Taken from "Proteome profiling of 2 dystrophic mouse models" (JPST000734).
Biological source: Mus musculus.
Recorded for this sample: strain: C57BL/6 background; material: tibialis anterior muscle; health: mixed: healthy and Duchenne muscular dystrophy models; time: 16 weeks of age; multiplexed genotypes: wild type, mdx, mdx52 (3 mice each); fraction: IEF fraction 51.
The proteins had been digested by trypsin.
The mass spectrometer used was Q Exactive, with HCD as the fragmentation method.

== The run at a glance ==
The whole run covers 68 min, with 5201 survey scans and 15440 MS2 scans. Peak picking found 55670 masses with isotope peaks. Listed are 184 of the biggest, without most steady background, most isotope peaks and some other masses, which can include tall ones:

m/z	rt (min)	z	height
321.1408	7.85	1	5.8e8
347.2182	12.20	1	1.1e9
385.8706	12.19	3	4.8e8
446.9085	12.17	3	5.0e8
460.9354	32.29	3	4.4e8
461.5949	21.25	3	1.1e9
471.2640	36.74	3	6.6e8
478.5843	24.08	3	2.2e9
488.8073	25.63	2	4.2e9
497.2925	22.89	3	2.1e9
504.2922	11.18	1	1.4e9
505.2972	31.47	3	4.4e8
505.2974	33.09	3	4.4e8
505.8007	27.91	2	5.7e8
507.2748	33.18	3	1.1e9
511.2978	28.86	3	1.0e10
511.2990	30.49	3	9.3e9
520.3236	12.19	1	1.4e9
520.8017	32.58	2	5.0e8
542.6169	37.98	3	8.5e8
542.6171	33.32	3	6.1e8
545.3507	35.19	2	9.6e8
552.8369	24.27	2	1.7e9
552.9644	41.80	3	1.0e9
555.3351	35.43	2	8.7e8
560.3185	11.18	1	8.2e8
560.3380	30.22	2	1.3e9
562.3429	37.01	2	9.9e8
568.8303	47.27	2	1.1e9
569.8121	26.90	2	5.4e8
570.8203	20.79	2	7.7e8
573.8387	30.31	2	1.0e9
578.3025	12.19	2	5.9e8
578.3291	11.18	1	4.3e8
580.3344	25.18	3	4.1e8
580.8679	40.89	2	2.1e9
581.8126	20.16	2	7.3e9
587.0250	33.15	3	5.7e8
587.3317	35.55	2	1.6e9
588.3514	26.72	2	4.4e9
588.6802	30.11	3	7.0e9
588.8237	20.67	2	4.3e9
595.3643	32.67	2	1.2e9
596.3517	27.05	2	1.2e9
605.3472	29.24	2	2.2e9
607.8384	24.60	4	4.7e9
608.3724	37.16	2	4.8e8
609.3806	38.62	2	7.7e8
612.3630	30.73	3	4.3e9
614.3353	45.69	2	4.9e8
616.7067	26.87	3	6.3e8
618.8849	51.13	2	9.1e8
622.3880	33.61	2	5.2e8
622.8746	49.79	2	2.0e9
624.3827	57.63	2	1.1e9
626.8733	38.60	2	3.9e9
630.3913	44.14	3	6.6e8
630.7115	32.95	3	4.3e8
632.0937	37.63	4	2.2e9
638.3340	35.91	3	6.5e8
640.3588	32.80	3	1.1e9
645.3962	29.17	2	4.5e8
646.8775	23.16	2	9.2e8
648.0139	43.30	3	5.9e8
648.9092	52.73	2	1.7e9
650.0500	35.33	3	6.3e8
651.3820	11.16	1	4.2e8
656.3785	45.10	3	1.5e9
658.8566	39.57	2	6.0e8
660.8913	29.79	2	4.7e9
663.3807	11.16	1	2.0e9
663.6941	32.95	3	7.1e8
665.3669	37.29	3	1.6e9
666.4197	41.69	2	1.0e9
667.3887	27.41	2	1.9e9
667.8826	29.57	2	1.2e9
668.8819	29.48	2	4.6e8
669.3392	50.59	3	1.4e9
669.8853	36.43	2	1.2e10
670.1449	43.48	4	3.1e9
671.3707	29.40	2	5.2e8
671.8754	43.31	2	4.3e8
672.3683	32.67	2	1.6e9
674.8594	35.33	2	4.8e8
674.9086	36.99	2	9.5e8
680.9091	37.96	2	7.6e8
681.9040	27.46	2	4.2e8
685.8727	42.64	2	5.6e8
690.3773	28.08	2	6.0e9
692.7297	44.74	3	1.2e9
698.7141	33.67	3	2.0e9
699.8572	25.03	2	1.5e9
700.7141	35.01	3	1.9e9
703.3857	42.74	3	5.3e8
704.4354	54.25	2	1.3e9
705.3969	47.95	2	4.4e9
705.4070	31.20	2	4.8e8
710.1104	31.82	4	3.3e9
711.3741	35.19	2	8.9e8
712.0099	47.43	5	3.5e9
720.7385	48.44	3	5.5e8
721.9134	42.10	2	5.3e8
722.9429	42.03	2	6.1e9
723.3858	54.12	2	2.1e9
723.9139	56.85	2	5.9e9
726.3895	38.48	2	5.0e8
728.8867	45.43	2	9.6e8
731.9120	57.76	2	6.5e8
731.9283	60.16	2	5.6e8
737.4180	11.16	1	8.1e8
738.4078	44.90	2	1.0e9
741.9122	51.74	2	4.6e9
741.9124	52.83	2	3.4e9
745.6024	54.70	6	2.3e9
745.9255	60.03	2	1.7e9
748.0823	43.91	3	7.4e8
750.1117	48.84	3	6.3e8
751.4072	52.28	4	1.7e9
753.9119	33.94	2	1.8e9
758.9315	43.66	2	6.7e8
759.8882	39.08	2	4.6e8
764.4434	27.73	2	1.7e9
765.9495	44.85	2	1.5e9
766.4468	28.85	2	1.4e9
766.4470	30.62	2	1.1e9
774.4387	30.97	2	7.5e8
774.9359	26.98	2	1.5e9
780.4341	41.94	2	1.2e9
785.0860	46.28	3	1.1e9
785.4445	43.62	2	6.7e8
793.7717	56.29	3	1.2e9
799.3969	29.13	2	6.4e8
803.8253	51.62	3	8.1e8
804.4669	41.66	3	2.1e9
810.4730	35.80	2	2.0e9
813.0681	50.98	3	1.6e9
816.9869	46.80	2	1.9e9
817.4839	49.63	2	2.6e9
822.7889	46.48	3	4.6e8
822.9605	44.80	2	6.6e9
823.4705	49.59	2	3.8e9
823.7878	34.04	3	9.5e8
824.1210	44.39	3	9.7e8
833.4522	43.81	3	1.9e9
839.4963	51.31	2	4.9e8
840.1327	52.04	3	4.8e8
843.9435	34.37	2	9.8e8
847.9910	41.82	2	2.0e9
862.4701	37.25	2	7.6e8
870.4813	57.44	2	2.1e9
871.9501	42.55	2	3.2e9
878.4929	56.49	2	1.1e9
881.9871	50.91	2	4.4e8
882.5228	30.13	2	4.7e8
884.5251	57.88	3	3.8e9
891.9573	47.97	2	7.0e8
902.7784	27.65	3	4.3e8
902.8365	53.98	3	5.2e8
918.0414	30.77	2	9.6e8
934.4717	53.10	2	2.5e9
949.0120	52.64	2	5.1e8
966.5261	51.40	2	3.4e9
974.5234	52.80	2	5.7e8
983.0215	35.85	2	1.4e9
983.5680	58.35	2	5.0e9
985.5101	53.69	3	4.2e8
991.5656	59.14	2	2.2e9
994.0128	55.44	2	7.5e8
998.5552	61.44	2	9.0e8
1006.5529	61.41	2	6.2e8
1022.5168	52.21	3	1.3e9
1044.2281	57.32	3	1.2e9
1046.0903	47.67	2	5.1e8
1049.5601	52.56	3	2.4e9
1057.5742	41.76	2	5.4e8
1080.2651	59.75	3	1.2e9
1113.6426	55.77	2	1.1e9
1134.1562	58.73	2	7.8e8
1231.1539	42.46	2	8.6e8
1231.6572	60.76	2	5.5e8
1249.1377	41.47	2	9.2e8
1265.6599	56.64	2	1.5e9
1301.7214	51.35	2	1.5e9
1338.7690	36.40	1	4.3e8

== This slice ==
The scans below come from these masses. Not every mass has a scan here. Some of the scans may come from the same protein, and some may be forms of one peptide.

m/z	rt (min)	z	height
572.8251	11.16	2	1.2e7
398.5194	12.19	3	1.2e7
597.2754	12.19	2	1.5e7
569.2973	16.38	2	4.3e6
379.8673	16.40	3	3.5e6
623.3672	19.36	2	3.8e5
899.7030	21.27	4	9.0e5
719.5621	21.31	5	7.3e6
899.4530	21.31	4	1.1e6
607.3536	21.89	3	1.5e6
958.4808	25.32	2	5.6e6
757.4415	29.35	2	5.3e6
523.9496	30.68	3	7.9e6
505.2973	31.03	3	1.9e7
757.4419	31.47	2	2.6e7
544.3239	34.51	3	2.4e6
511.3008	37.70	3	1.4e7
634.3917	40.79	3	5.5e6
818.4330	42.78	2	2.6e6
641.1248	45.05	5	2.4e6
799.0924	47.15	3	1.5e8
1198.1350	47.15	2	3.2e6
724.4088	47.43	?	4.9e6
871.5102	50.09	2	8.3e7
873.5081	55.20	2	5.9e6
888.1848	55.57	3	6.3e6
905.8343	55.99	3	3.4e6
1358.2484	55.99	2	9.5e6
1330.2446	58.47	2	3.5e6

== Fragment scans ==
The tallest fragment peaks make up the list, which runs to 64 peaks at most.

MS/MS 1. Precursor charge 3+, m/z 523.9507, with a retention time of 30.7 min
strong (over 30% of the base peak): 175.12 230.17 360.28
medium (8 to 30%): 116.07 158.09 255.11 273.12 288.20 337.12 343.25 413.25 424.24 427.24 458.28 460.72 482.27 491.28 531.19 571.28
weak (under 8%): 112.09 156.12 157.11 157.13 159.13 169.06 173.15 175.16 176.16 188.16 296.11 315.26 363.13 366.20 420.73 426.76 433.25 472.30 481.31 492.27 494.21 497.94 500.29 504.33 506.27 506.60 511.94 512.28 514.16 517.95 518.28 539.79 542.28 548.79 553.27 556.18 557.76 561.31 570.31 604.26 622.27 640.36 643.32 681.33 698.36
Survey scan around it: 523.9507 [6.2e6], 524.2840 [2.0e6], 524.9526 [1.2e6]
Proposed peptide: (tmt)-LDK(tmt)ENAIDR with a potassium ion in place of a proton (+37.956 Da); the site is not settled
Estimated probability: 0.45
Not ruled out: (tmt)-LDK(tmt)ENALDR and a potassium ion in place of a proton (+37.956 Da), position not fixed by the fragments (prob. 0.45)
Fragment annotation for the first candidate: {"y1": 175.12, "b1": 343.25, "b2": 458.28, "b5(2+)": 548.79, "b8(2+)": 698.36, "y1-H2O": 157.11, "y1-NH3": 158.09, "y2-NH3": 273.12, "y5-NH3": 571.28, "b5-H2O(2+)": 539.79, "a1": 315.26, "p-H2O(3+)": 517.95, "Imm-R-NH3": 112.09, "tag ion": 230.17, "p-H2O(3+) M+1": 518.28}

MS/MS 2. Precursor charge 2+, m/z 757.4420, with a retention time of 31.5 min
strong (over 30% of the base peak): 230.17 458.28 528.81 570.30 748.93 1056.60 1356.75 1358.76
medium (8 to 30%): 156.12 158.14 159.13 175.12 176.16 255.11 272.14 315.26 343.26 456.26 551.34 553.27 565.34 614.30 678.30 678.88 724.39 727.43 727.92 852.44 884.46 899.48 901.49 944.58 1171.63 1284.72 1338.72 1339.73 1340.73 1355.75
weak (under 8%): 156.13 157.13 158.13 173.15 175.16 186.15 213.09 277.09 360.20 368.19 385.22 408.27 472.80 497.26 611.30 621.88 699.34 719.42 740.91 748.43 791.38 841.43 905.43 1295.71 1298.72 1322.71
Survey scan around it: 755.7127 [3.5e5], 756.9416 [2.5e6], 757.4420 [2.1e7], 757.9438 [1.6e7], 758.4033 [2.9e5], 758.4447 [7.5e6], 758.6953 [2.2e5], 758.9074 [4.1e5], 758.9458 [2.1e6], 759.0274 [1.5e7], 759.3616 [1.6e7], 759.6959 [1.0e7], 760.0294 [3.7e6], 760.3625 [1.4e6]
Proposed peptide: (tmt)-LDK(tmt)ENAID(-h2o)R
Estimated probability: 0.45
Not ruled out: (tmt)-LDK(tmt)ENALD(-h2o)R (prob. 0.45)
Fragment annotation for the first candidate: {"y1": 175.12, "y2": 272.14, "y3": 385.22, "y4": 456.26, "y5": 570.30, "y6": 699.34, "y7": 1056.60, "y7(2+)": 528.81, "y8": 1171.63, "b1": 343.26, "b2": 458.28, "b4": 944.58, "b4(2+)": 472.80, "b6(2+)": 565.34, "b7(2+)": 621.88, "y2-NH3": 255.11, "y3-NH3": 368.19, "y5-NH3": 553.27, "a1": 315.26, "p-H2O(2+)": 748.43, "p-NH3(2+)": 748.93, "tag ion": 230.17}

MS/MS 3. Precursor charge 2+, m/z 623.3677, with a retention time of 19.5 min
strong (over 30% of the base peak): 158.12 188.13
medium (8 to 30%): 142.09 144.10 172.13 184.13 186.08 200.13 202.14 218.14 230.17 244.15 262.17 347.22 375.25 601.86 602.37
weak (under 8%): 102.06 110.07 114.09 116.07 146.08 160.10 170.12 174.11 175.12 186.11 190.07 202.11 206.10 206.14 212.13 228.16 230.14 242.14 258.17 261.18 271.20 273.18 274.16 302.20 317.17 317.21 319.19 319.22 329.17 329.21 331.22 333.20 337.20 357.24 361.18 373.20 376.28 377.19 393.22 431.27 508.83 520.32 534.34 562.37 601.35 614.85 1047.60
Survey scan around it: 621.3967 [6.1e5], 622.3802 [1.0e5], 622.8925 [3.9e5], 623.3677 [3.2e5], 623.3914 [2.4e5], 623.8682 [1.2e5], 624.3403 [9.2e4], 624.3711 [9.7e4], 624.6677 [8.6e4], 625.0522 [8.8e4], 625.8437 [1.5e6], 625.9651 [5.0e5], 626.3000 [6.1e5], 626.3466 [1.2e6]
Proposed peptide: unassigned

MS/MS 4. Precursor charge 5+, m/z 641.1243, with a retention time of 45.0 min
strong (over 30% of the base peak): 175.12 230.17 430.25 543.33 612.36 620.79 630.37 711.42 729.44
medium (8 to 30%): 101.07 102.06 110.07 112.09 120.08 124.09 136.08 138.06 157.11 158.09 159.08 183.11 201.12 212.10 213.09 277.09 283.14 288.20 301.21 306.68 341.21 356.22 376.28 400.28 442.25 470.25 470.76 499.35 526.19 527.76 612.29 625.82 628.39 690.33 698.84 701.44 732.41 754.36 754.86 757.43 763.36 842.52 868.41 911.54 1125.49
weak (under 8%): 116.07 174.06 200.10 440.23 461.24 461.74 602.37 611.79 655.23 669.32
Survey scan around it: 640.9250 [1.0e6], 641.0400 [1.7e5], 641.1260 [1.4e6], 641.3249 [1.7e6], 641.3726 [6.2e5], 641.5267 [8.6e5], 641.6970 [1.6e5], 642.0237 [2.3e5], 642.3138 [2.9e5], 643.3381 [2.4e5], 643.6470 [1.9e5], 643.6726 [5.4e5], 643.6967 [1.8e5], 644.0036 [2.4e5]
Proposed peptide: (tmt)-AELSVLSAQTAM(ox)EVEGVGEDEEHRGRR at M+1
Estimated probability: 0.99
Fragment annotation: {"y1": 175.12, "y5(2+)": 341.21, "y7(2+)": 470.25, "y8(2+)": 527.76, "y10(2+)": 620.79, "y12(2+)": 698.84, "y13(2+)": 763.36, "b1": 301.21, "b2": 430.25, "b3": 543.33, "b4": 630.37, "b5": 729.44, "b6": 842.52, "y1-H2O": 157.11, "y1-NH3": 158.09, "y7-H2O(2+)": 461.24, "y7-NH3(2+)": 461.74, "y10-H2O(2+)": 611.79, "y10-NH3(2+)": 612.29, "y12-NH3(2+)": 690.33, "y13-H2O(2+)": 754.36, "y15-H2O(2+)": 868.41, "b4-H2O": 612.36, "b5-H2O": 711.42, "b7-H2O": 911.54, "a4": 602.37, "a5": 701.44, "internal SA": 159.08, "internal LS-H2O": 183.11, "internal AQ": 200.10, "internal LS": 201.12, "internal M(ox)E": 277.09, "Imm-Q": 101.07, "Imm-E": 102.06, "Imm-H": 110.07, "Imm-R-NH3": 112.09, "tag ion": 230.17, "y13-H2O(2+) M+1": 754.86}

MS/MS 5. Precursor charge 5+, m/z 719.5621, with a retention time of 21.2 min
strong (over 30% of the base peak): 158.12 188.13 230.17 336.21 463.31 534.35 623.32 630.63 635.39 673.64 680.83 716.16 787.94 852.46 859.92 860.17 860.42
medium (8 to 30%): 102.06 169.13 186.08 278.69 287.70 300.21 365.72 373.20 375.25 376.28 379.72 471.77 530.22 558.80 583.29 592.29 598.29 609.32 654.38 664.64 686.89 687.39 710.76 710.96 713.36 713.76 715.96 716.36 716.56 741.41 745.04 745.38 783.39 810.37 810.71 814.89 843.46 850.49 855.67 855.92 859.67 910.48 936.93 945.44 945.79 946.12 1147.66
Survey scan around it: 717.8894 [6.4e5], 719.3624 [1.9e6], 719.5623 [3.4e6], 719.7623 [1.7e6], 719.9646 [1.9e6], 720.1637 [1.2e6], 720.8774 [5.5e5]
Proposed peptide: (tmt)-GLRDSPSSSEDREEDEPSSRPVTSQTASK(tmt) at M+1
Estimated probability: 0.99
Fragment annotation: {"y1": 376.28, "y2": 463.31, "y3": 534.35, "y4": 635.39, "y6": 850.49, "y9": 1147.66, "y13(2+)": 787.94, "y14(2+)": 852.46, "y18(3+)": 745.04, "y19(3+)": 783.39, "y24(3+)": 945.79, "b3(2+)": 278.69, "b4(2+)": 336.21, "b5(2+)": 379.72, "b7(2+)": 471.77, "b9(2+)": 558.80, "b10(2+)": 623.32, "b11(2+)": 680.83, "b14(3+)": 592.29, "b15(2+)": 945.44, "b15(3+)": 630.63, "b16(3+)": 673.64, "y11-H2O(2+)": 686.89, "y11-NH3(2+)": 687.39, "y14-H2O(2+)": 843.46, "b4-NH3": 654.38, "b5-NH3": 741.41, "b13-NH3(2+)": 814.89, "b15-NH3(2+)": 936.93, "p-NH3(5+)": 715.96, "internal EDRE": 530.22, "Imm-E": 102.06, "tag ion": 230.17, "p-NH3(5+) M+1": 716.16, "p-NH3(5+) M+2": 716.36, "p-NH3(5+) M+3": 716.56, "y18(3+) M+1": 745.38, "y24(3+) M+1": 946.12}

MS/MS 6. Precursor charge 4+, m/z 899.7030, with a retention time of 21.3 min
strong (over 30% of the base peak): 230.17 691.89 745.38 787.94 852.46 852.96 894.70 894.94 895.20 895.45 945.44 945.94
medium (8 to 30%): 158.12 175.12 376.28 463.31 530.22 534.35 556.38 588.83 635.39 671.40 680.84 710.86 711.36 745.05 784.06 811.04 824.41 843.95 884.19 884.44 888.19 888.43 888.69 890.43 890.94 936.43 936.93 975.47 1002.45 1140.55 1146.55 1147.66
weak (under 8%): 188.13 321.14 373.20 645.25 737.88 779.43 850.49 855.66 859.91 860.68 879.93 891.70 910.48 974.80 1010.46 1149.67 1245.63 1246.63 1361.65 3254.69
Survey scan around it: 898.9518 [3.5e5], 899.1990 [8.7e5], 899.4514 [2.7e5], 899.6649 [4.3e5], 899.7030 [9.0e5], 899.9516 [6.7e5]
Proposed peptide: (tmt)-GLRDSPSSSEDREEDEPSSRPVTSQTASK(tmt) at M+3
Estimated probability: 0.90
Fragment annotation: {"y1": 376.28, "y2": 463.31, "y3": 534.35, "y4": 635.39, "y6": 850.49, "y9": 1147.66, "y13(2+)": 787.94, "y14(2+)": 852.46, "y18(3+)": 745.05, "y25(3+)": 974.80, "b3": 556.38, "b4": 671.40, "b10": 1245.63, "b11(2+)": 680.84, "b15(2+)": 945.44, "y13-NH3(2+)": 779.43, "y14-NH3(2+)": 843.95, "b15-H2O(2+)": 936.43, "b15-NH3(2+)": 936.93, "p-NH3(4+)": 894.70, "internal EDRE": 530.22, "tag ion": 230.17, "y18(3+) M+1": 745.38, "y14(2+) M+1": 852.96, "p-NH3(4+) M+1": 894.94, "p-NH3(4+) M+2": 895.20, "p-NH3(4+) M+3": 895.45, "b15(2+) M+1": 945.94, "b10 M+1": 1246.63}

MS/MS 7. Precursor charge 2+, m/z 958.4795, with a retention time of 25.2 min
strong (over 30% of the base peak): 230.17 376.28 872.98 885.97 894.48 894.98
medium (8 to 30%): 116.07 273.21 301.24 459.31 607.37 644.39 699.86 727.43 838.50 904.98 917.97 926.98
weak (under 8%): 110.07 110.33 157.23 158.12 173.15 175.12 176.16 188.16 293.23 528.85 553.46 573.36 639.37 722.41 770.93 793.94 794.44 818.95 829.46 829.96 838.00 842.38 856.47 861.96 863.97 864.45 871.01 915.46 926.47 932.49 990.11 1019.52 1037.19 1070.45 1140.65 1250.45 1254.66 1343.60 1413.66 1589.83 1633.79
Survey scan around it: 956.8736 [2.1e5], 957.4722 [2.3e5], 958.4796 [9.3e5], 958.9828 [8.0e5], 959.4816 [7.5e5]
Proposed peptide: unidentified

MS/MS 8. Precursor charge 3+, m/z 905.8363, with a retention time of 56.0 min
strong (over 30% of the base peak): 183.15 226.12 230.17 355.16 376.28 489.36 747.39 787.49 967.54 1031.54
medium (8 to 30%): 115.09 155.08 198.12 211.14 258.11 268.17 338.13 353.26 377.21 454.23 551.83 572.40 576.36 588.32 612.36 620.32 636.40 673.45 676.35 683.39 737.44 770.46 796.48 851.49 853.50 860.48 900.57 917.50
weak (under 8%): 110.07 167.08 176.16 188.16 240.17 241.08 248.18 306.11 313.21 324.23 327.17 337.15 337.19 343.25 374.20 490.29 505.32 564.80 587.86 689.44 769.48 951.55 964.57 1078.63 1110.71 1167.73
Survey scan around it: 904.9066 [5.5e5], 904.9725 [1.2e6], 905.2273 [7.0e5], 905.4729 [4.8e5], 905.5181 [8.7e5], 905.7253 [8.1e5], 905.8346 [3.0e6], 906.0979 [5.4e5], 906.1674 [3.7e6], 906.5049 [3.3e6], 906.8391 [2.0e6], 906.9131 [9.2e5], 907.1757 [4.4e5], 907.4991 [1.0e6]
Proposed peptide: (tmt)-M(ox)LGEALGNPQEVGPLLNTM(ox)IK(tmt)
Estimated probability: 0.99
Fragment annotation: {"y1": 376.28, "y2": 489.36, "y3": 636.40, "y4": 737.44, "y5": 851.49, "y6": 964.57, "y8(2+)": 587.86, "b1": 377.21, "b2": 490.29, "b4": 676.35, "b5": 747.39, "b6": 860.48, "b7": 917.50, "b8": 1031.54, "y3-CH4SO": 572.40, "y4-CH4SO": 673.45, "y5-CH4SO": 787.49, "y6-CH4SO": 900.57, "y8-CH4SO": 1110.71, "y9-CH4SO": 1167.73, "b4-CH4SO": 612.36, "b5-CH4SO": 683.39, "b6-CH4SO": 796.48, "b7-CH4SO": 853.50, "b8-CH4SO": 967.54, "internal GEA": 258.11, "internal GPL": 268.17, "internal PLL": 324.23, "internal PQE-H2O": 337.15, "internal PQE": 355.16, "internal PQEV": 454.23, "tag ion": 230.17}

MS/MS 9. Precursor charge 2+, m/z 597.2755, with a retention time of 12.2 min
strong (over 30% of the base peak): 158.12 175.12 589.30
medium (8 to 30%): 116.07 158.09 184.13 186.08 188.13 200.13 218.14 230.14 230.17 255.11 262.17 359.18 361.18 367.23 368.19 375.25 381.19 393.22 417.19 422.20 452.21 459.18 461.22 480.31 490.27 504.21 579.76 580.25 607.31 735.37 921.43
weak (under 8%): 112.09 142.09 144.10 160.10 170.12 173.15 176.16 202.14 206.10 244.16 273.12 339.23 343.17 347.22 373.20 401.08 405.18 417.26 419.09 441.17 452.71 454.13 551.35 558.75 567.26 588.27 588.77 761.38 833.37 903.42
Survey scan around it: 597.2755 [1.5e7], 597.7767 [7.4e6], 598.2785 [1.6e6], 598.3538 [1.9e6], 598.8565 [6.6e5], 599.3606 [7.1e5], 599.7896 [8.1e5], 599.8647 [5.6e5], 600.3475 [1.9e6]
Proposed peptide: (tmt)-HIAEDADR plus a calcium ion in place of two protons (+37.947 Da), site not determined
Estimated probability: 0.90
Fragment annotation: {"y1": 175.12, "y3": 361.18, "b1": 367.23, "b2": 480.31, "b3": 551.35, "b5": 833.37, "b5(2+)": 417.19, "b6(2+)": 452.71, "y1-NH3": 158.09, "y2-NH3": 273.12, "y3-H2O": 343.17, "a1": 339.23, "p-H2O(2+)": 588.27, "Imm-R-NH3": 112.09, "tag ion": 230.17, "p-H2O(2+) M+1": 588.77}

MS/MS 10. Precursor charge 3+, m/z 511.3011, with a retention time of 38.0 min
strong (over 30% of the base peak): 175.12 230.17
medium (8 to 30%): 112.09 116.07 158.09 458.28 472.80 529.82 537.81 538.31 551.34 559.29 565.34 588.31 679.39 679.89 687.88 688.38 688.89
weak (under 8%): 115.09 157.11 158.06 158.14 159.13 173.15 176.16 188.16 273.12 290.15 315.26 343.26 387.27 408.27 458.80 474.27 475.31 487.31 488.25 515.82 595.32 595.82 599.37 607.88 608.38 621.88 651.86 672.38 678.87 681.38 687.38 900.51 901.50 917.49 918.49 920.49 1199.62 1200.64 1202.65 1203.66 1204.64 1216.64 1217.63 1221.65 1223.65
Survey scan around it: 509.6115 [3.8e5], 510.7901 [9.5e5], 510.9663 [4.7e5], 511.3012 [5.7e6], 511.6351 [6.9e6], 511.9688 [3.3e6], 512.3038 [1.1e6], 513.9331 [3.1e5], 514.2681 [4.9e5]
Proposed peptide: (tmt)-LDK(tmt)ENAIDR
Estimated probability: 0.50
Not ruled out: (tmt)-LDK(tmt)ENALDR (prob. 0.50)
Fragment annotation for the first candidate: {"y1": 175.12, "y2": 290.15, "y4": 474.27, "y5": 588.31, "y7(2+)": 537.81, "y8(2+)": 595.32, "b1": 343.26, "b2": 458.28, "b3(2+)": 408.27, "b4(2+)": 472.80, "b5(2+)": 529.82, "b6(2+)": 565.34, "b7(2+)": 621.88, "b8(2+)": 679.39, "y1-H2O": 157.11, "y1-NH3": 158.09, "y2-NH3": 273.12, "a1": 315.26, "internal K(tmt)E": 487.31, "Imm-R-NH3": 112.09, "tag ion": 230.17, "y7(2+) M+1": 538.31, "b8(2+) M+1": 679.89}

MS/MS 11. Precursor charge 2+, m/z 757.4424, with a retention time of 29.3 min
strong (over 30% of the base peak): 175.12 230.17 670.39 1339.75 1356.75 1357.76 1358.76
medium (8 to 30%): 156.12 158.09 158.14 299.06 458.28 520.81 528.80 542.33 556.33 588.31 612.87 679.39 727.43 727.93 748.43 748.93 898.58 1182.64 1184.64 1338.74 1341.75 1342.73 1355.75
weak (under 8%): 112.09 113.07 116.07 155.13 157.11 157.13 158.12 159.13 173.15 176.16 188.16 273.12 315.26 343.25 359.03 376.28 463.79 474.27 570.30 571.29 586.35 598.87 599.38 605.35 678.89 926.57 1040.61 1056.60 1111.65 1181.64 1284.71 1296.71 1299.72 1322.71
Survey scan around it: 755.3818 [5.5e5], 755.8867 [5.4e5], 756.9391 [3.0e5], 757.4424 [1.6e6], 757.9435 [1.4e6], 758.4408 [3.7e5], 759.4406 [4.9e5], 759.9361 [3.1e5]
Proposed peptide: (tmt)-LDK(tmt)E(-h2o)NAIDR
Estimated probability: 0.45
Not ruled out: (tmt)-LDK(tmt)E(-h2o)NALDR (prob. 0.45)
Fragment annotation for the first candidate: {"y1": 175.12, "y4": 474.27, "y5": 588.31, "y7": 1056.60, "y7(2+)": 528.80, "b1": 343.25, "b2": 458.28, "b4": 926.57, "b4(2+)": 463.79, "b5": 1040.61, "b5(2+)": 520.81, "b6": 1111.65, "b6(2+)": 556.33, "b7(2+)": 612.87, "b8": 1339.75, "b8(2+)": 670.39, "y1-H2O": 157.11, "y1-NH3": 158.09, "y2-NH3": 273.12, "y5-H2O": 570.30, "y5-NH3": 571.29, "a1": 315.26, "a4": 898.58, "p-H2O(2+)": 748.43, "p-NH3(2+)": 748.93, "Imm-R-NH3": 112.09, "tag ion": 230.17}

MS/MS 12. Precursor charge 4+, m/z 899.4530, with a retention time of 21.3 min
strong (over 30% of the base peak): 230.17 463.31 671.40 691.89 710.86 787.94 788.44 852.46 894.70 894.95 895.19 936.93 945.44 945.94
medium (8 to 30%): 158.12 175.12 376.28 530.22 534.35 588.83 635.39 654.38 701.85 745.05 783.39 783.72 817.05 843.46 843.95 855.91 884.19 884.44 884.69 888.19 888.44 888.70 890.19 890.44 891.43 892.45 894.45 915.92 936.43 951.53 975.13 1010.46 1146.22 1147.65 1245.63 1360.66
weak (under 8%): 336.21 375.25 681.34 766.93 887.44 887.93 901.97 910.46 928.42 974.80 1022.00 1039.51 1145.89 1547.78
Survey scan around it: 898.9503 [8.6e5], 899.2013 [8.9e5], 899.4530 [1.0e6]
Proposed peptide: (tmt)-GLRDSPSSSEDREEDEPSSRPVTSQTASK(tmt) at M+2
Estimated probability: 0.90
Fragment annotation: {"y1": 376.28, "y2": 463.31, "y3": 534.35, "y4": 635.39, "y7": 951.53, "y9": 1147.65, "y13(2+)": 787.94, "y14(2+)": 852.46, "y18(3+)": 745.05, "y19(3+)": 783.39, "y25(3+)": 974.80, "b4": 671.40, "b4(2+)": 336.21, "b10": 1245.63, "b11": 1360.66, "b14(2+)": 887.93, "b15(2+)": 945.44, "y14-H2O(2+)": 843.46, "y14-NH3(2+)": 843.95, "b4-NH3": 654.38, "b15-H2O(2+)": 936.43, "b15-NH3(2+)": 936.93, "p-H2O(4+)": 894.45, "p-NH3(4+)": 894.70, "internal EDRE": 530.22, "tag ion": 230.17, "y19(3+) M+1": 783.72, "y13(2+) M+1": 788.44, "b14(2+) M+1": 888.44, "p-NH3(4+) M+1": 894.95, "p-NH3(4+) M+2": 895.19, "b15(2+) M+1": 945.94, "y25(3+) M+1": 975.13}

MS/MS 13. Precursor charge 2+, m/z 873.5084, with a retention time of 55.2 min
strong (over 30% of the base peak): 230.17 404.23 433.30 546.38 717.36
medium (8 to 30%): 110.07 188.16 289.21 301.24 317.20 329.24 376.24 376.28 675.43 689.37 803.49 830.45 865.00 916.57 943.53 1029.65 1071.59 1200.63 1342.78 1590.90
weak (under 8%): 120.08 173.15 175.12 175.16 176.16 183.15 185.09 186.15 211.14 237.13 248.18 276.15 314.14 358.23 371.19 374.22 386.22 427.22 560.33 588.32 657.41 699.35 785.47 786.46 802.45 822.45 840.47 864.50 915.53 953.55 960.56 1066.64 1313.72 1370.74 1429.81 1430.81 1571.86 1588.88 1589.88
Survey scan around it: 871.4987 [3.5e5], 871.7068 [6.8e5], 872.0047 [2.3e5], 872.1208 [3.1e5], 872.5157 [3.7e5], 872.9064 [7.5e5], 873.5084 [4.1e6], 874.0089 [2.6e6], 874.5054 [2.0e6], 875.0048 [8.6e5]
Proposed peptide: (tmt)-SSPSEILQELGK(tmt)
Estimated probability: 0.99
Fragment annotation: {"y1": 376.28, "y2": 433.30, "y3": 546.38, "y4": 675.43, "y5": 803.49, "y6": 916.57, "y7": 1029.65, "y10": 1342.78, "y11": 1429.81, "b1": 317.20, "b2": 404.23, "b4": 588.32, "b5": 717.36, "b6": 830.45, "b7": 943.53, "b8": 1071.59, "b9": 1200.63, "b10": 1313.72, "b11": 1370.74, "y4-H2O": 657.41, "y5-H2O": 785.47, "y5-NH3": 786.46, "b2-H2O": 386.22, "b5-H2O": 699.35, "a1": 289.21, "a2": 376.24, "a4": 560.33, "a5": 689.37, "a6": 802.45, "a7": 915.53, "p-H2O(2+)": 864.50, "p-NH3(2+)": 865.00, "internal SP": 185.09, "internal PSE": 314.14, "internal LQE": 371.19, "internal PSEI": 427.22, "tag ion": 230.17, "y11 M+1": 1430.81}

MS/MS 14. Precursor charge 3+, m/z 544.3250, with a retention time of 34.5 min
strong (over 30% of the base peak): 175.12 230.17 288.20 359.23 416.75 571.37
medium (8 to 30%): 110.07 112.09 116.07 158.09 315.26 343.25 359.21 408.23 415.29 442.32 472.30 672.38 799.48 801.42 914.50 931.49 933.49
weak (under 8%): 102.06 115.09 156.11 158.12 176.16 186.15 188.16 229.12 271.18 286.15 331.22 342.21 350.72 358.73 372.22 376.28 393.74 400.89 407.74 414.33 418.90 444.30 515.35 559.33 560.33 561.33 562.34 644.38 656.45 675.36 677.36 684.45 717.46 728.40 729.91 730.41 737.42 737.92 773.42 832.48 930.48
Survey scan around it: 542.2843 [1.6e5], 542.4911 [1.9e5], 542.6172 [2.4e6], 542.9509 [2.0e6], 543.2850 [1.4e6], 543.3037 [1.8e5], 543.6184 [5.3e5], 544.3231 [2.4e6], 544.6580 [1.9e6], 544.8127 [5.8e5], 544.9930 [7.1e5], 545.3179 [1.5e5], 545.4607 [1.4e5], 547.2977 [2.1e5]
Proposed peptide: (tmt)-LVEIDN(deam)GK(tmt)QR
Estimated probability: 0.99
Fragment annotation: {"y1": 175.12, "y4": 717.46, "y4(2+)": 359.23, "y5": 832.48, "y5(2+)": 416.75, "b1": 343.25, "b2": 442.32, "b3": 571.37, "b4": 684.45, "b5": 799.48, "b6": 914.50, "y1-NH3": 158.09, "y2-NH3": 286.15, "y4-NH3(2+)": 350.72, "y5-NH3(2+)": 408.23, "y6-NH3": 930.48, "a1": 315.26, "a2": 414.33, "a4": 656.45, "internal VE": 229.12, "internal GK(tmt)": 415.29, "Imm-E": 102.06, "Imm-R-NH3": 112.09, "tag ion": 230.17}

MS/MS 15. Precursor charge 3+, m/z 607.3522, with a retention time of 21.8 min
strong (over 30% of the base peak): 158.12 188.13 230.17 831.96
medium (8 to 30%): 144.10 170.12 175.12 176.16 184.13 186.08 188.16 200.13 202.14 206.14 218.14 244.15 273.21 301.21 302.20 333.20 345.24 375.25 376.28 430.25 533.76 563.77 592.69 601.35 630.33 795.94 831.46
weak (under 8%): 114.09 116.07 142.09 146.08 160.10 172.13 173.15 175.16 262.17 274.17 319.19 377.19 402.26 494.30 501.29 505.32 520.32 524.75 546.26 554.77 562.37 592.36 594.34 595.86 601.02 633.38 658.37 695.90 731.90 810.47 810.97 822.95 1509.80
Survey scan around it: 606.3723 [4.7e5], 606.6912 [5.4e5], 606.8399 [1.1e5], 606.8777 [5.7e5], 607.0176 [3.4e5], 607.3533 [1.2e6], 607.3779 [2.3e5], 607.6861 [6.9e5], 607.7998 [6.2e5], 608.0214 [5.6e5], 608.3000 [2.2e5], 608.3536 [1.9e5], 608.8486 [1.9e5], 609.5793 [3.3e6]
Proposed peptide: (tmt)-AEAEK(tmt)AEQEK(tmt)
Estimated probability: 0.99
Fragment annotation: {"y1": 376.28, "y2": 505.32, "y3": 633.38, "y6(2+)": 595.86, "y8(2+)": 695.90, "b1": 301.21, "b2": 430.25, "b3": 501.29, "b4": 630.33, "b5(2+)": 494.30, "b7(2+)": 594.34, "b8(2+)": 658.37, "a1": 273.21, "a2": 402.26, "p-H2O(3+)": 601.35, "tag ion": 230.17}

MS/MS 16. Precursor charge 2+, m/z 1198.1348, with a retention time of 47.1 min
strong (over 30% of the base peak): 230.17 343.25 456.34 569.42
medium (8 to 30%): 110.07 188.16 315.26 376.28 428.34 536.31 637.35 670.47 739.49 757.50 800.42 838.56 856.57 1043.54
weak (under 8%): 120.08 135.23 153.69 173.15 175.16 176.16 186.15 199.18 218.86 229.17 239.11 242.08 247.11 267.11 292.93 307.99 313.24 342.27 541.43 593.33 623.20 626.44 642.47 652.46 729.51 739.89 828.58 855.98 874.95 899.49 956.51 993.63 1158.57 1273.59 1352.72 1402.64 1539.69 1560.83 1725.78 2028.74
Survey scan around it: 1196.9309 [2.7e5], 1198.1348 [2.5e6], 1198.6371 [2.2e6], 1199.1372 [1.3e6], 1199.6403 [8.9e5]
Proposed peptide: (tmt)-LLLTSVHEDDSGVYTC(cam)K(tmt)
Estimated probability: 0.99
Fragment annotation: {"y1": 376.28, "y2": 536.31, "y3": 637.35, "y4": 800.42, "y5": 899.49, "y6": 956.51, "y7": 1043.54, "y8": 1158.57, "y9": 1273.59, "y10": 1402.64, "y11": 1539.69, "b1": 343.25, "b2": 456.34, "b3": 569.42, "b4": 670.47, "b5": 757.50, "b6": 856.57, "b7": 993.63, "b10": 1352.72, "b4-H2O": 652.46, "b5-H2O": 739.49, "b6-H2O": 838.56, "b12-H2O(2+)": 739.89, "a1": 315.26, "a2": 428.34, "a3": 541.43, "a4": 642.47, "a5": 729.51, "a6": 828.58, "internal HE-CO": 239.11, "internal HE": 267.11, "Imm-H": 110.07, "tag ion": 230.17}

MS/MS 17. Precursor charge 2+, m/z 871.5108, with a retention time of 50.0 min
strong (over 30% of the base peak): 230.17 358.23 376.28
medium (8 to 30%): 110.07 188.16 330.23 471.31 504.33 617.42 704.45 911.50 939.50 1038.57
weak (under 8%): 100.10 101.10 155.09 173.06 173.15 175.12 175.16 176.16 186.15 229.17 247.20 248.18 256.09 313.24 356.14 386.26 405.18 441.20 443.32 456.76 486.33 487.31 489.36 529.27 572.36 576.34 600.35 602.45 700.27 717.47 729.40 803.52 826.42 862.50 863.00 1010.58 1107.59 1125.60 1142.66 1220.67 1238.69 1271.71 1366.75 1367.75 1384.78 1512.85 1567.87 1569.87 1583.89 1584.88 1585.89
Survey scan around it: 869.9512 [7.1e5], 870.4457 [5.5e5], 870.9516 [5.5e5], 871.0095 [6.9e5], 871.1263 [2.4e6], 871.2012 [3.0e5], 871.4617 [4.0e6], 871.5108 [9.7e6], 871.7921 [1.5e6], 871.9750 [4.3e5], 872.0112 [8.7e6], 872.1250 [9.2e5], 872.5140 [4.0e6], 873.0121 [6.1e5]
Proposed peptide: (tmt)-QLED(-h2o)ELVSLQK(tmt)
Estimated probability: 0.80
Not ruled out: (tmt)-QLEDE(-h2o)LVSLQK(tmt) (prob. 0.10)
Fragment annotation for the first candidate: {"y1": 376.28, "y2": 504.33, "y3": 617.42, "y4": 704.45, "y5": 803.52, "y8": 1142.66, "y9": 1271.71, "y10": 1384.78, "b1": 358.23, "b2": 471.31, "b3": 600.35, "b5": 826.42, "b6": 939.50, "b7": 1038.57, "b8": 1125.60, "b9": 1238.69, "b10": 1366.75, "y2-H2O": 486.33, "y2-NH3": 487.31, "y10-NH3": 1367.75, "b8-H2O": 1107.59, "b9-H2O": 1220.67, "a1": 330.23, "a2": 443.32, "a3": 572.36, "a6": 911.50, "a7": 1010.58, "p-H2O(2+)": 862.50, "p-NH3(2+)": 863.00, "tag ion": 230.17}

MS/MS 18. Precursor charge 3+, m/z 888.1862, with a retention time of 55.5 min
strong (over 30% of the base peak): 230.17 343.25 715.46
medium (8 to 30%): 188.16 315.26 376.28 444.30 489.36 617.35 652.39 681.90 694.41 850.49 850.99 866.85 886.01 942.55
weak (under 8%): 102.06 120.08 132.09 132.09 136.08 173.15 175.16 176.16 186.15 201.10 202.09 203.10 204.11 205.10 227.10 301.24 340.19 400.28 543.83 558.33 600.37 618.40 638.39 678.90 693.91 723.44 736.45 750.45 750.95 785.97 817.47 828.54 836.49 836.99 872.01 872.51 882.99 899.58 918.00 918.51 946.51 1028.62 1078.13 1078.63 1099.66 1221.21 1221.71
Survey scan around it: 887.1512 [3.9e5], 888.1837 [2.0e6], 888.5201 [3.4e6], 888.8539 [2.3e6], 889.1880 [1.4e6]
Proposed peptide: (tmt)-ITPFEEK(tmt)M(ox)IAEAIPELK(tmt)
Estimated probability: 0.99
Fragment annotation: {"y1": 376.28, "y2": 489.36, "y3": 618.40, "y4": 715.46, "y5": 828.54, "y6": 899.58, "y7": 1028.62, "y8": 1099.66, "b1": 343.25, "b2": 444.30, "b5": 817.47, "b6": 946.51, "b7(2+)": 652.39, "b12(2+)": 918.00, "a1": 315.26, "a6": 918.51, "p-CH4SO(3+)": 866.85, "internal IPE": 340.19, "Imm-F": 120.08, "tag ion": 230.17}

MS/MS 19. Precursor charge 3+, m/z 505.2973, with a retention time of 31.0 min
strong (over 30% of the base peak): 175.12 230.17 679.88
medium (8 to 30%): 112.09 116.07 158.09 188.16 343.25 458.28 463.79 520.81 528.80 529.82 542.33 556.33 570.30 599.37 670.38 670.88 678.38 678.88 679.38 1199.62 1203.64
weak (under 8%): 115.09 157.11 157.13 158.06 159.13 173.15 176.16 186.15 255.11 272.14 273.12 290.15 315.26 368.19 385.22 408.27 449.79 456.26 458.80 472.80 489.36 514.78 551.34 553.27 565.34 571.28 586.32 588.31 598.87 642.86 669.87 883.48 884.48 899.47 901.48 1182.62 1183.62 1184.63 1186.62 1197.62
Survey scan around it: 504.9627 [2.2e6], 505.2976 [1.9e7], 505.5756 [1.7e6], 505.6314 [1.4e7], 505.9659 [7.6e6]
Proposed peptide: no reliable match

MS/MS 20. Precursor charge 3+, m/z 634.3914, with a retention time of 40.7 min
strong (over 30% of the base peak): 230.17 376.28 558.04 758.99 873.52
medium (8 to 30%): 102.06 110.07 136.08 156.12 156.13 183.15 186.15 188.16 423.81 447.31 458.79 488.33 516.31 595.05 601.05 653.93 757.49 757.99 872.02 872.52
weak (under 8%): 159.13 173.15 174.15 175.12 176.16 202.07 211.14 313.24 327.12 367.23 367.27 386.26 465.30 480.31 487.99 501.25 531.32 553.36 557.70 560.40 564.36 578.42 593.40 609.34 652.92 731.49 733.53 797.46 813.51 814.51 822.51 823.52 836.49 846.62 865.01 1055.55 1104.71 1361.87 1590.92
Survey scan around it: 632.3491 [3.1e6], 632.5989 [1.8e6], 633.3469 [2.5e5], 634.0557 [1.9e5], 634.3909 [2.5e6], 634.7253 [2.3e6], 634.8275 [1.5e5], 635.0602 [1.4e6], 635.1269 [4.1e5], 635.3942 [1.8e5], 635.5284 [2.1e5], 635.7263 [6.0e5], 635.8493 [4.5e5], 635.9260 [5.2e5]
Proposed peptide: (ac)-QLFRPIEELK(tmt)K(tmt)
Estimated probability: 0.90
Fragment annotation: {"y1": 376.28, "y2": 733.53, "y2(2+)": 367.27, "y3": 846.62, "y3(2+)": 423.81, "y4(2+)": 488.33, "y5": 1104.71, "b6": 797.46, "b8": 1055.55, "Imm-E": 102.06, "tag ion": 230.17}

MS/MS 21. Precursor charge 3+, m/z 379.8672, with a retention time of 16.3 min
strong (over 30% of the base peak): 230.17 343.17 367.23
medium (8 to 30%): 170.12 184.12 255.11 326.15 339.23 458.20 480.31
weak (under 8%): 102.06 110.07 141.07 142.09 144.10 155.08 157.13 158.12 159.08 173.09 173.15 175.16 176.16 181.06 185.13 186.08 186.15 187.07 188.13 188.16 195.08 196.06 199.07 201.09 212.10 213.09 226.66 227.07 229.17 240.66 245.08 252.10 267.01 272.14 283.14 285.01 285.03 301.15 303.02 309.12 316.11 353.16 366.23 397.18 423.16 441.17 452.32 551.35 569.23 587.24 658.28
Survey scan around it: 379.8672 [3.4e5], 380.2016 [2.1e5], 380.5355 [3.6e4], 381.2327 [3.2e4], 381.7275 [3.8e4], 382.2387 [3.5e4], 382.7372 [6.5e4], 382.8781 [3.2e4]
Relative to scan 9, this peptide measures about 55.96 Da lighter. The peaks in common include scan 9's b1, b2 and b3.
Proposed peptide: (tmt)-HIAEDAD(-h2o)R
Estimated probability: 0.85
Fragment annotation: {"y2": 272.14, "y3": 343.17, "y4": 458.20, "y5": 587.24, "y6": 658.28, "b1": 367.23, "b1(2+)": 184.12, "b2": 480.31, "b2(2+)": 240.66, "b3": 551.35, "y2-NH3": 255.11, "y3-NH3": 326.15, "y4-NH3": 441.17, "y5-H2O": 569.23, "a1": 339.23, "a2": 452.32, "internal IA-CO": 157.13, "internal DA-CO": 159.08, "internal AE-CO": 173.09, "internal IA": 185.13, "internal DA": 187.07, "internal AE": 201.09, "internal ED-H2O": 227.07, "internal ED": 245.08, "internal AED": 316.11, "Imm-E": 102.06, "Imm-H": 110.07, "tag ion": 230.17}

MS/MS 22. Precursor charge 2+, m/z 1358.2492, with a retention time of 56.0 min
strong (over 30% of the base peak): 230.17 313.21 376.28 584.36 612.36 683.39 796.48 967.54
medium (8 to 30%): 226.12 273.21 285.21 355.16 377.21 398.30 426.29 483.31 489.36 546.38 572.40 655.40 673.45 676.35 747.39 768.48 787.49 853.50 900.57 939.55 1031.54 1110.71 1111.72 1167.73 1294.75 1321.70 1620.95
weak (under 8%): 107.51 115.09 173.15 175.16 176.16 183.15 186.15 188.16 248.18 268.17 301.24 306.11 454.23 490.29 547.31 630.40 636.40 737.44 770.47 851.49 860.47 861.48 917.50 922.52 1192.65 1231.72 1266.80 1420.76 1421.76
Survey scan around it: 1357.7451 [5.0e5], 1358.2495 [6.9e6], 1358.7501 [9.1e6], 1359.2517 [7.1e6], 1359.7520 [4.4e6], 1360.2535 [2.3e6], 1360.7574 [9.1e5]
Same neutral mass as scan 8, in a different charge state and at about the same time. Shared peaks include scan 8's b6, b7, b8, y1, y2, y3, y4 and y5.
Proposed peptide: (tmt)-M(ox)LGEALGNPQEVGPLLNTM(ox)IK(tmt)
Estimated probability: 0.99
Fragment annotation: {"y1": 376.28, "y2": 489.36, "y3": 636.40, "y4": 737.44, "y5": 851.49, "y9": 1231.72, "b1": 377.21, "b2": 490.29, "b3": 547.31, "b4": 676.35, "b5": 747.39, "b6": 860.47, "b7": 917.50, "b8": 1031.54, "y3-CH4SO": 572.40, "y4-CH4SO": 673.45, "y5-CH4SO": 787.49, "y6-CH4SO": 900.57, "y8-CH4SO": 1110.71, "y9-CH4SO": 1167.73, "y10-CH4SO": 1266.80, "y13-CH4SO": 1620.95, "b2-CH4SO": 426.29, "b3-CH4SO": 483.31, "b4-CH4SO": 612.36, "b5-CH4SO": 683.39, "b6-CH4SO": 796.48, "b7-CH4SO": 853.50, "b8-CH4SO": 967.54, "b10-CH4SO": 1192.65, "b11-CH4SO": 1321.70, "b12-CH4SO": 1420.76, "tag ion": 230.17, "b6 M+1": 861.48, "y8-CH4SO M+1": 1111.72, "b12-CH4SO M+1": 1421.76}

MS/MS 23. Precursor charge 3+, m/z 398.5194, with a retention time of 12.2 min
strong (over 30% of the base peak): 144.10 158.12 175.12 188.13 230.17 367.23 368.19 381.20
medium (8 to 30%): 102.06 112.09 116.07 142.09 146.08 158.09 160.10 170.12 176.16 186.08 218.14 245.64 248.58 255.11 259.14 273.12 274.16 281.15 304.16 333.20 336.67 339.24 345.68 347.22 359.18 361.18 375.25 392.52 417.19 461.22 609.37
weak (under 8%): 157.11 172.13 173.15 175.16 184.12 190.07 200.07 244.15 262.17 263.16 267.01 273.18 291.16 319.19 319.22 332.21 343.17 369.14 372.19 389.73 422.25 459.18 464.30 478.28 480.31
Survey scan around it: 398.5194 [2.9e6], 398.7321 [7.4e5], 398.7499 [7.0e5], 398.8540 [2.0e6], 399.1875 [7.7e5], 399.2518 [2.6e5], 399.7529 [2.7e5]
The same neutral mass as scan 9, in a different charge state and at about the same time. Recurring here: that scan's b1, b2, b5(2+), y1 and y3.
Proposed peptide: (tmt)-HIAEDADR with a calcium ion in place of two protons (+37.947 Da) (unlocalised)
Estimated probability: 0.90
Fragment annotation: {"y1": 175.12, "y3": 361.18, "b1": 367.23, "b1(2+)": 184.12, "b2": 480.31, "b5(2+)": 417.19, "y1-H2O": 157.11, "y1-NH3": 158.09, "y2-NH3": 273.12, "y3-H2O": 343.17, "y4-H2O(2+)": 248.58, "a1": 339.24, "p-H2O(3+)": 392.52, "Imm-E": 102.06, "Imm-R-NH3": 112.09, "tag ion": 230.17}

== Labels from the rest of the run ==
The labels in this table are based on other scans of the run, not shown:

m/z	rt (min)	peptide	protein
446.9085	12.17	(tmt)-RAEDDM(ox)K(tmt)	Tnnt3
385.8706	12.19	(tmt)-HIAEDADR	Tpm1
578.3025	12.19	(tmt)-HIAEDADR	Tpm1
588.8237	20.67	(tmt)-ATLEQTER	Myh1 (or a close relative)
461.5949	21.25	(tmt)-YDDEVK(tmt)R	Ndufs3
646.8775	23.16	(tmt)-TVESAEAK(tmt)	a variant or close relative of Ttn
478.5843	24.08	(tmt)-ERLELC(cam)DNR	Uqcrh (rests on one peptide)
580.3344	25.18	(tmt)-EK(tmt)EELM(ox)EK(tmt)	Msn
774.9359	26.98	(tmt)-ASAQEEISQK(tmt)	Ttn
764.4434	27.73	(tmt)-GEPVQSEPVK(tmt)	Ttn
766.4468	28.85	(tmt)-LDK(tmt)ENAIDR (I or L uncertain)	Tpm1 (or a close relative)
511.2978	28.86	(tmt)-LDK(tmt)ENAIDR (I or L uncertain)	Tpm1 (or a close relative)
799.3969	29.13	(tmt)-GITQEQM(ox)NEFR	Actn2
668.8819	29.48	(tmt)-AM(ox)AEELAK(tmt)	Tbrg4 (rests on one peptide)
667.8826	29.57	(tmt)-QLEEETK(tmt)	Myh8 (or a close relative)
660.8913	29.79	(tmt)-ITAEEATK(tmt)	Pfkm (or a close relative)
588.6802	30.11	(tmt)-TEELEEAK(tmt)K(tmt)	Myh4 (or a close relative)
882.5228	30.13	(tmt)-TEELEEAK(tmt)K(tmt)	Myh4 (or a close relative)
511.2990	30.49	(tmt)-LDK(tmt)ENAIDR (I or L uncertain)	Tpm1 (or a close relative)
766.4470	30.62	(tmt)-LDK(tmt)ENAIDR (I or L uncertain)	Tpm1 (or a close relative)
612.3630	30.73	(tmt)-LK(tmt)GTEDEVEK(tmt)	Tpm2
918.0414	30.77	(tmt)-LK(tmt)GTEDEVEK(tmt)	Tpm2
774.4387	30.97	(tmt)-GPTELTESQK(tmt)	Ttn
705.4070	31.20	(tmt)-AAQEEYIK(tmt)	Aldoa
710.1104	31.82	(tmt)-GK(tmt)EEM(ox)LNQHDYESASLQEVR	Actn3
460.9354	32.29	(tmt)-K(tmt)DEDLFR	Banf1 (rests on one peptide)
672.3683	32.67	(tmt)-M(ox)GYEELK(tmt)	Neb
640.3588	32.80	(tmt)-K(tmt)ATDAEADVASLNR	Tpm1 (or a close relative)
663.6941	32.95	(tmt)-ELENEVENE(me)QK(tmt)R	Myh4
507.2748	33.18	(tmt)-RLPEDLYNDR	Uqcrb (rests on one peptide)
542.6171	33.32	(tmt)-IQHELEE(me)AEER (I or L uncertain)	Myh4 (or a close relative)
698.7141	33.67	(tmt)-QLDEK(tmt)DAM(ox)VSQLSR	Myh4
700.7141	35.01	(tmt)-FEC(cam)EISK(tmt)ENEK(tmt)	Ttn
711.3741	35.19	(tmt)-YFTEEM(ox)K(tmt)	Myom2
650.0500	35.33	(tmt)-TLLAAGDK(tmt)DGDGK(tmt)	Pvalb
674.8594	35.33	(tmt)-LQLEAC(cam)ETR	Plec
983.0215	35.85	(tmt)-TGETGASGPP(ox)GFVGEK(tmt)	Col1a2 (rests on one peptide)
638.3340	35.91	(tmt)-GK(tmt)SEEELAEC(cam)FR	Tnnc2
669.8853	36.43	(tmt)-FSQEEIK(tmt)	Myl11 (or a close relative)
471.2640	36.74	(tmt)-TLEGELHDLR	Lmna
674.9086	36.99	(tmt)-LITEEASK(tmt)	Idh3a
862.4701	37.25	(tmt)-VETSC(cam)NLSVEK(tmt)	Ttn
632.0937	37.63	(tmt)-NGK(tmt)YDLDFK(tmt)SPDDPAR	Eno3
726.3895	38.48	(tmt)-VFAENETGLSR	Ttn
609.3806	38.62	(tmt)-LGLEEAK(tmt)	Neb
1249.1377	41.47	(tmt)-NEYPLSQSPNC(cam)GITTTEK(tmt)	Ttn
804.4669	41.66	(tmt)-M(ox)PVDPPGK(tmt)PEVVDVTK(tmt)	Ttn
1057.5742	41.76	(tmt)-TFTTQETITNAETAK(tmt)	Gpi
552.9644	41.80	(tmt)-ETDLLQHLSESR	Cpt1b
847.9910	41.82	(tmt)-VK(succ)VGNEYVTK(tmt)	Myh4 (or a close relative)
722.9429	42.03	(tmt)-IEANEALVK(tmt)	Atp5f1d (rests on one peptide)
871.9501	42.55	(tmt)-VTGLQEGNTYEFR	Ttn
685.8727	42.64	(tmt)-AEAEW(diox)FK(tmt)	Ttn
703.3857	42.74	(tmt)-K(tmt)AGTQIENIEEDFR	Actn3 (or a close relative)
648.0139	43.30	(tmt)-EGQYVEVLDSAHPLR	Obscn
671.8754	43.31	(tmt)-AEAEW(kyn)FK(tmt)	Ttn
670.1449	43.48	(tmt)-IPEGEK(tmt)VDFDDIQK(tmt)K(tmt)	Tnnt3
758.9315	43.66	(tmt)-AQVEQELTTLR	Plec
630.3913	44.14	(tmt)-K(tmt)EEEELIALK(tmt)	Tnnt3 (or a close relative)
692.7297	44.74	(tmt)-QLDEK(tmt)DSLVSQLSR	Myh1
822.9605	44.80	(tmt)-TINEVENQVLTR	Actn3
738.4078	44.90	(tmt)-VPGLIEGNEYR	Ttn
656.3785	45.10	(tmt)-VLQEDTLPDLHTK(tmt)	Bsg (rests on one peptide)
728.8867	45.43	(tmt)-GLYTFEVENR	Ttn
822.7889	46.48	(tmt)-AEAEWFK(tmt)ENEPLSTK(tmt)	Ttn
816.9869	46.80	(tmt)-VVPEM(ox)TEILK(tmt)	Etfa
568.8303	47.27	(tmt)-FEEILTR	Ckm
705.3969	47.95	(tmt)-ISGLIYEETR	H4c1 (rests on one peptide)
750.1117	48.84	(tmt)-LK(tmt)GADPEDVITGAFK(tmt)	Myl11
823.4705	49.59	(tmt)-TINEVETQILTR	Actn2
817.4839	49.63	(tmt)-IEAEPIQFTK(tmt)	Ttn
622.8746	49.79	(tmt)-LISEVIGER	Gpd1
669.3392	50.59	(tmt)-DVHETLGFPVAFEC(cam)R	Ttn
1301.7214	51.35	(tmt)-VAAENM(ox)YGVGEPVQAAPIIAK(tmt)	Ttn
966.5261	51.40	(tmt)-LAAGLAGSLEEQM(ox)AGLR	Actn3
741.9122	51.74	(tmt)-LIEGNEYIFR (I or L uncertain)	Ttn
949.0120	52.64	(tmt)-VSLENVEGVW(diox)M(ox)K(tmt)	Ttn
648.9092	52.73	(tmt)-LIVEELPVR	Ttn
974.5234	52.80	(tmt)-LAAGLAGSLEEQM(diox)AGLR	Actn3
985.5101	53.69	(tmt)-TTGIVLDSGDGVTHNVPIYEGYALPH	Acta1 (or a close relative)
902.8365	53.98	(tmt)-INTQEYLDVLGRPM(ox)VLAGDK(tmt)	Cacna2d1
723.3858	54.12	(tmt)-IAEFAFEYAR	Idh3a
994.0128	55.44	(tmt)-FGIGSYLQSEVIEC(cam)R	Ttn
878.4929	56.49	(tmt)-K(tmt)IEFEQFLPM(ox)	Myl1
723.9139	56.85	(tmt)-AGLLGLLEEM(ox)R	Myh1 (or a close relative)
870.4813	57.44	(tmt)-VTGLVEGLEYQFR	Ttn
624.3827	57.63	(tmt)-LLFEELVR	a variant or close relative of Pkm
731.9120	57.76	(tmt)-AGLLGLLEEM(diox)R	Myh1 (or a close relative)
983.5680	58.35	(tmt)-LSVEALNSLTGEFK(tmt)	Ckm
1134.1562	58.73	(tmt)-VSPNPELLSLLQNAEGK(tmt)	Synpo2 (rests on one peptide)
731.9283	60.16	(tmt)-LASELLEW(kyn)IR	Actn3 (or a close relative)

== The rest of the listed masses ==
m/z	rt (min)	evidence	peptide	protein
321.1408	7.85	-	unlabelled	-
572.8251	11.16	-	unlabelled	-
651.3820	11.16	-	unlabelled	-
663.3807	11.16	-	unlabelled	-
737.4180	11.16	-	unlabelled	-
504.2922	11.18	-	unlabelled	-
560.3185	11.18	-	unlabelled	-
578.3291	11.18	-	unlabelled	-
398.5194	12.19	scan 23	(tmt)-HIAEDADR, carrying a calcium ion in place of two protons (+37.947 Da) at an undetermined site	Tpm1
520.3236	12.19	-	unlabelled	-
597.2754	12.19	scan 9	(tmt)-HIAEDADR + a calcium ion in place of two protons (+37.947 Da) (site open)	Tpm1
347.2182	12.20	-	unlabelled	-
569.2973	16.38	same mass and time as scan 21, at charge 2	(tmt)-HIAEDAD(-h2o)R	Tpm1
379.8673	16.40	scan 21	(tmt)-HIAEDAD(-h2o)R	Tpm1
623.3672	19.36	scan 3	unlabelled	-
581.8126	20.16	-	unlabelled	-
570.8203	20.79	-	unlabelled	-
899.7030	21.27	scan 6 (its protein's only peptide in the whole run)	(tmt)-GLRDSPSSSEDREEDEPSSRPVTSQTASK(tmt) at M+3	Tor1aip1 (rests on one peptide)
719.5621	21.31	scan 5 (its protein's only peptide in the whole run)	(tmt)-GLRDSPSSSEDREEDEPSSRPVTSQTASK(tmt) at M+1	Tor1aip1 (rests on one peptide)
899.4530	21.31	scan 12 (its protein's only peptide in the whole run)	(tmt)-GLRDSPSSSEDREEDEPSSRPVTSQTASK(tmt) at M+2	Tor1aip1 (rests on one peptide)
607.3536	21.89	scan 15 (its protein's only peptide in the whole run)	(tmt)-AEAEK(tmt)AEQEK(tmt)	Washc2 (rests on one peptide)
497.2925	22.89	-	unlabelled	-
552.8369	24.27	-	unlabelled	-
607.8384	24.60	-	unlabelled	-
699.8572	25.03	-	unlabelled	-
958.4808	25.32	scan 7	unlabelled	-
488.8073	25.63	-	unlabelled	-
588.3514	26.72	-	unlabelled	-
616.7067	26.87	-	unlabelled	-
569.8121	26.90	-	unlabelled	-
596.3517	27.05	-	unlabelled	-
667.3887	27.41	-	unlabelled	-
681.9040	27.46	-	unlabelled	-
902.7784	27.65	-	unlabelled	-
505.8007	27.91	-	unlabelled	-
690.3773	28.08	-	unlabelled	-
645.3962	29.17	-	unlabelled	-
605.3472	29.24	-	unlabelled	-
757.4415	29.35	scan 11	(tmt)-LDK(tmt)E(-h2o)NAIDR (I or L uncertain)	Tpm1 (or a close relative)
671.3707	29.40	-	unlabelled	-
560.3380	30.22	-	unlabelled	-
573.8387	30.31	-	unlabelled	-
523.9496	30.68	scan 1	(tmt)-LDK(tmt)ENAIDR and a potassium ion in place of a proton (+37.956 Da), position not fixed by the fragments (I or L uncertain)	Tpm1 (or a close relative)
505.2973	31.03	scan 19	unlabelled	-
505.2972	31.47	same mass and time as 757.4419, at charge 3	(tmt)-LDK(tmt)ENAID(-h2o)R (I or L uncertain)	Tpm1 (or a close relative)
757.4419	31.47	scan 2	(tmt)-LDK(tmt)ENAID(-h2o)R (I or L uncertain)	Tpm1 (or a close relative)
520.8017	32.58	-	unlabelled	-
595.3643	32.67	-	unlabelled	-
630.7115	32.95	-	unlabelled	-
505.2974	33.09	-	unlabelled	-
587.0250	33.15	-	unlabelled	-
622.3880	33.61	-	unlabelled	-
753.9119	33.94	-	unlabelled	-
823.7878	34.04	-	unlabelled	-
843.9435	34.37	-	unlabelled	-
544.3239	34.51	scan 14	(tmt)-LVEIDN(deam)GK(tmt)QR	Lmna
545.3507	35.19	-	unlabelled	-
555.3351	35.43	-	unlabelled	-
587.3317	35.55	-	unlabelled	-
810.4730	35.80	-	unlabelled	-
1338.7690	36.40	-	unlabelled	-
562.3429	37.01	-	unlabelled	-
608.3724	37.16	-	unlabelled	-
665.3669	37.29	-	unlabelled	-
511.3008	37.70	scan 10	(tmt)-LDK(tmt)ENAIDR (I or L uncertain)	Tpm1 (or a close relative)
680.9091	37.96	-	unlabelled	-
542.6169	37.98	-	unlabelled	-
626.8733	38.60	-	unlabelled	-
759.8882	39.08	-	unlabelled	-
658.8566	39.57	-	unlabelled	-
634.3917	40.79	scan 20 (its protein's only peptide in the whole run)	(ac)-QLFRPIEELK(tmt)K(tmt)	Sil1 (rests on one peptide)
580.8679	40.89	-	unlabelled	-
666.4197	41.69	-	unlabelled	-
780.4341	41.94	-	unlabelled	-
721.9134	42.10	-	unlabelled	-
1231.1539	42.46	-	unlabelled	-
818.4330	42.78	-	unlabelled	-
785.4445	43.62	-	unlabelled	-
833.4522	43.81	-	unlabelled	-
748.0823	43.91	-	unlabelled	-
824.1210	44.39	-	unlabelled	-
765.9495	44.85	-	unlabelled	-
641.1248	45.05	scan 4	(tmt)-AELSVLSAQTAM(ox)EVEGVGEDEEHRGRR at M+1	Speg
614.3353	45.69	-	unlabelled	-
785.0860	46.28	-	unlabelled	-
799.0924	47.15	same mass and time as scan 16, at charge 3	(tmt)-LLLTSVHEDDSGVYTC(cam)K(tmt)	Speg
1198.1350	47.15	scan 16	(tmt)-LLLTSVHEDDSGVYTC(cam)K(tmt)	Speg
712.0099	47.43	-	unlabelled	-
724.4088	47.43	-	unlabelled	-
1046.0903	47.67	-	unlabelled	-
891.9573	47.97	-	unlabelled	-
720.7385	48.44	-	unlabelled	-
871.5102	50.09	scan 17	(tmt)-QLED(-h2o)ELVSLQK(tmt) (site uncertain)	Tpm1
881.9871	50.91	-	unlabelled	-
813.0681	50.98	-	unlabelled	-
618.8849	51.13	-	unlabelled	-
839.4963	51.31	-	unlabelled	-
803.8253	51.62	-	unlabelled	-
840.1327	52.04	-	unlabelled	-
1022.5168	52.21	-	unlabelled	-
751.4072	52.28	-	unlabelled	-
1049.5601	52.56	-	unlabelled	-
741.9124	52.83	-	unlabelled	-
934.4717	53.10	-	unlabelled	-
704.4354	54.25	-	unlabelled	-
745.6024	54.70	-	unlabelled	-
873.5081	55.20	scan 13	(tmt)-SSPSEILQELGK(tmt)	Gls
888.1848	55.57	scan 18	(tmt)-ITPFEEK(tmt)M(ox)IAEAIPELK(tmt)	Mdh2
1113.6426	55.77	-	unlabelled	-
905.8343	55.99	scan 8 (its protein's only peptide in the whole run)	(tmt)-M(ox)LGEALGNPQEVGPLLNTM(ox)IK(tmt)	Hif1an (rests on one peptide)
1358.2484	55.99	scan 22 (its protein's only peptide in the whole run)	(tmt)-M(ox)LGEALGNPQEVGPLLNTM(ox)IK(tmt)	Hif1an (rests on one peptide)
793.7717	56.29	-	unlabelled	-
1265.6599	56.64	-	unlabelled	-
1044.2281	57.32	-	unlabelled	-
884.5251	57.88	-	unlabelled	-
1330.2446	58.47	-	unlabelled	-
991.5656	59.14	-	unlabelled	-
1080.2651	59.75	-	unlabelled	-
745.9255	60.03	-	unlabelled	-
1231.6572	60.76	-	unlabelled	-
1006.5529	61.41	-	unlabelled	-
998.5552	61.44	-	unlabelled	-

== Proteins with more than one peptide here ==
- Scans 1, 2, 9, 10, 11, 17, 21 and 23: 3 peptides of Tropomyosin alpha-1 chain (Tpm1, P58771). These scans cover residues 13-21, 38-48 and 153-160 of its 284 residues. 1 of the peptides could also come from a close relative.
- Scans 4 and 16: 2 peptides of Striated muscle-specific serine/threonine-protein kinase (Speg, Q62407). These scans cover residues 1031-1047 and 1575-1601 of its 3262 residues.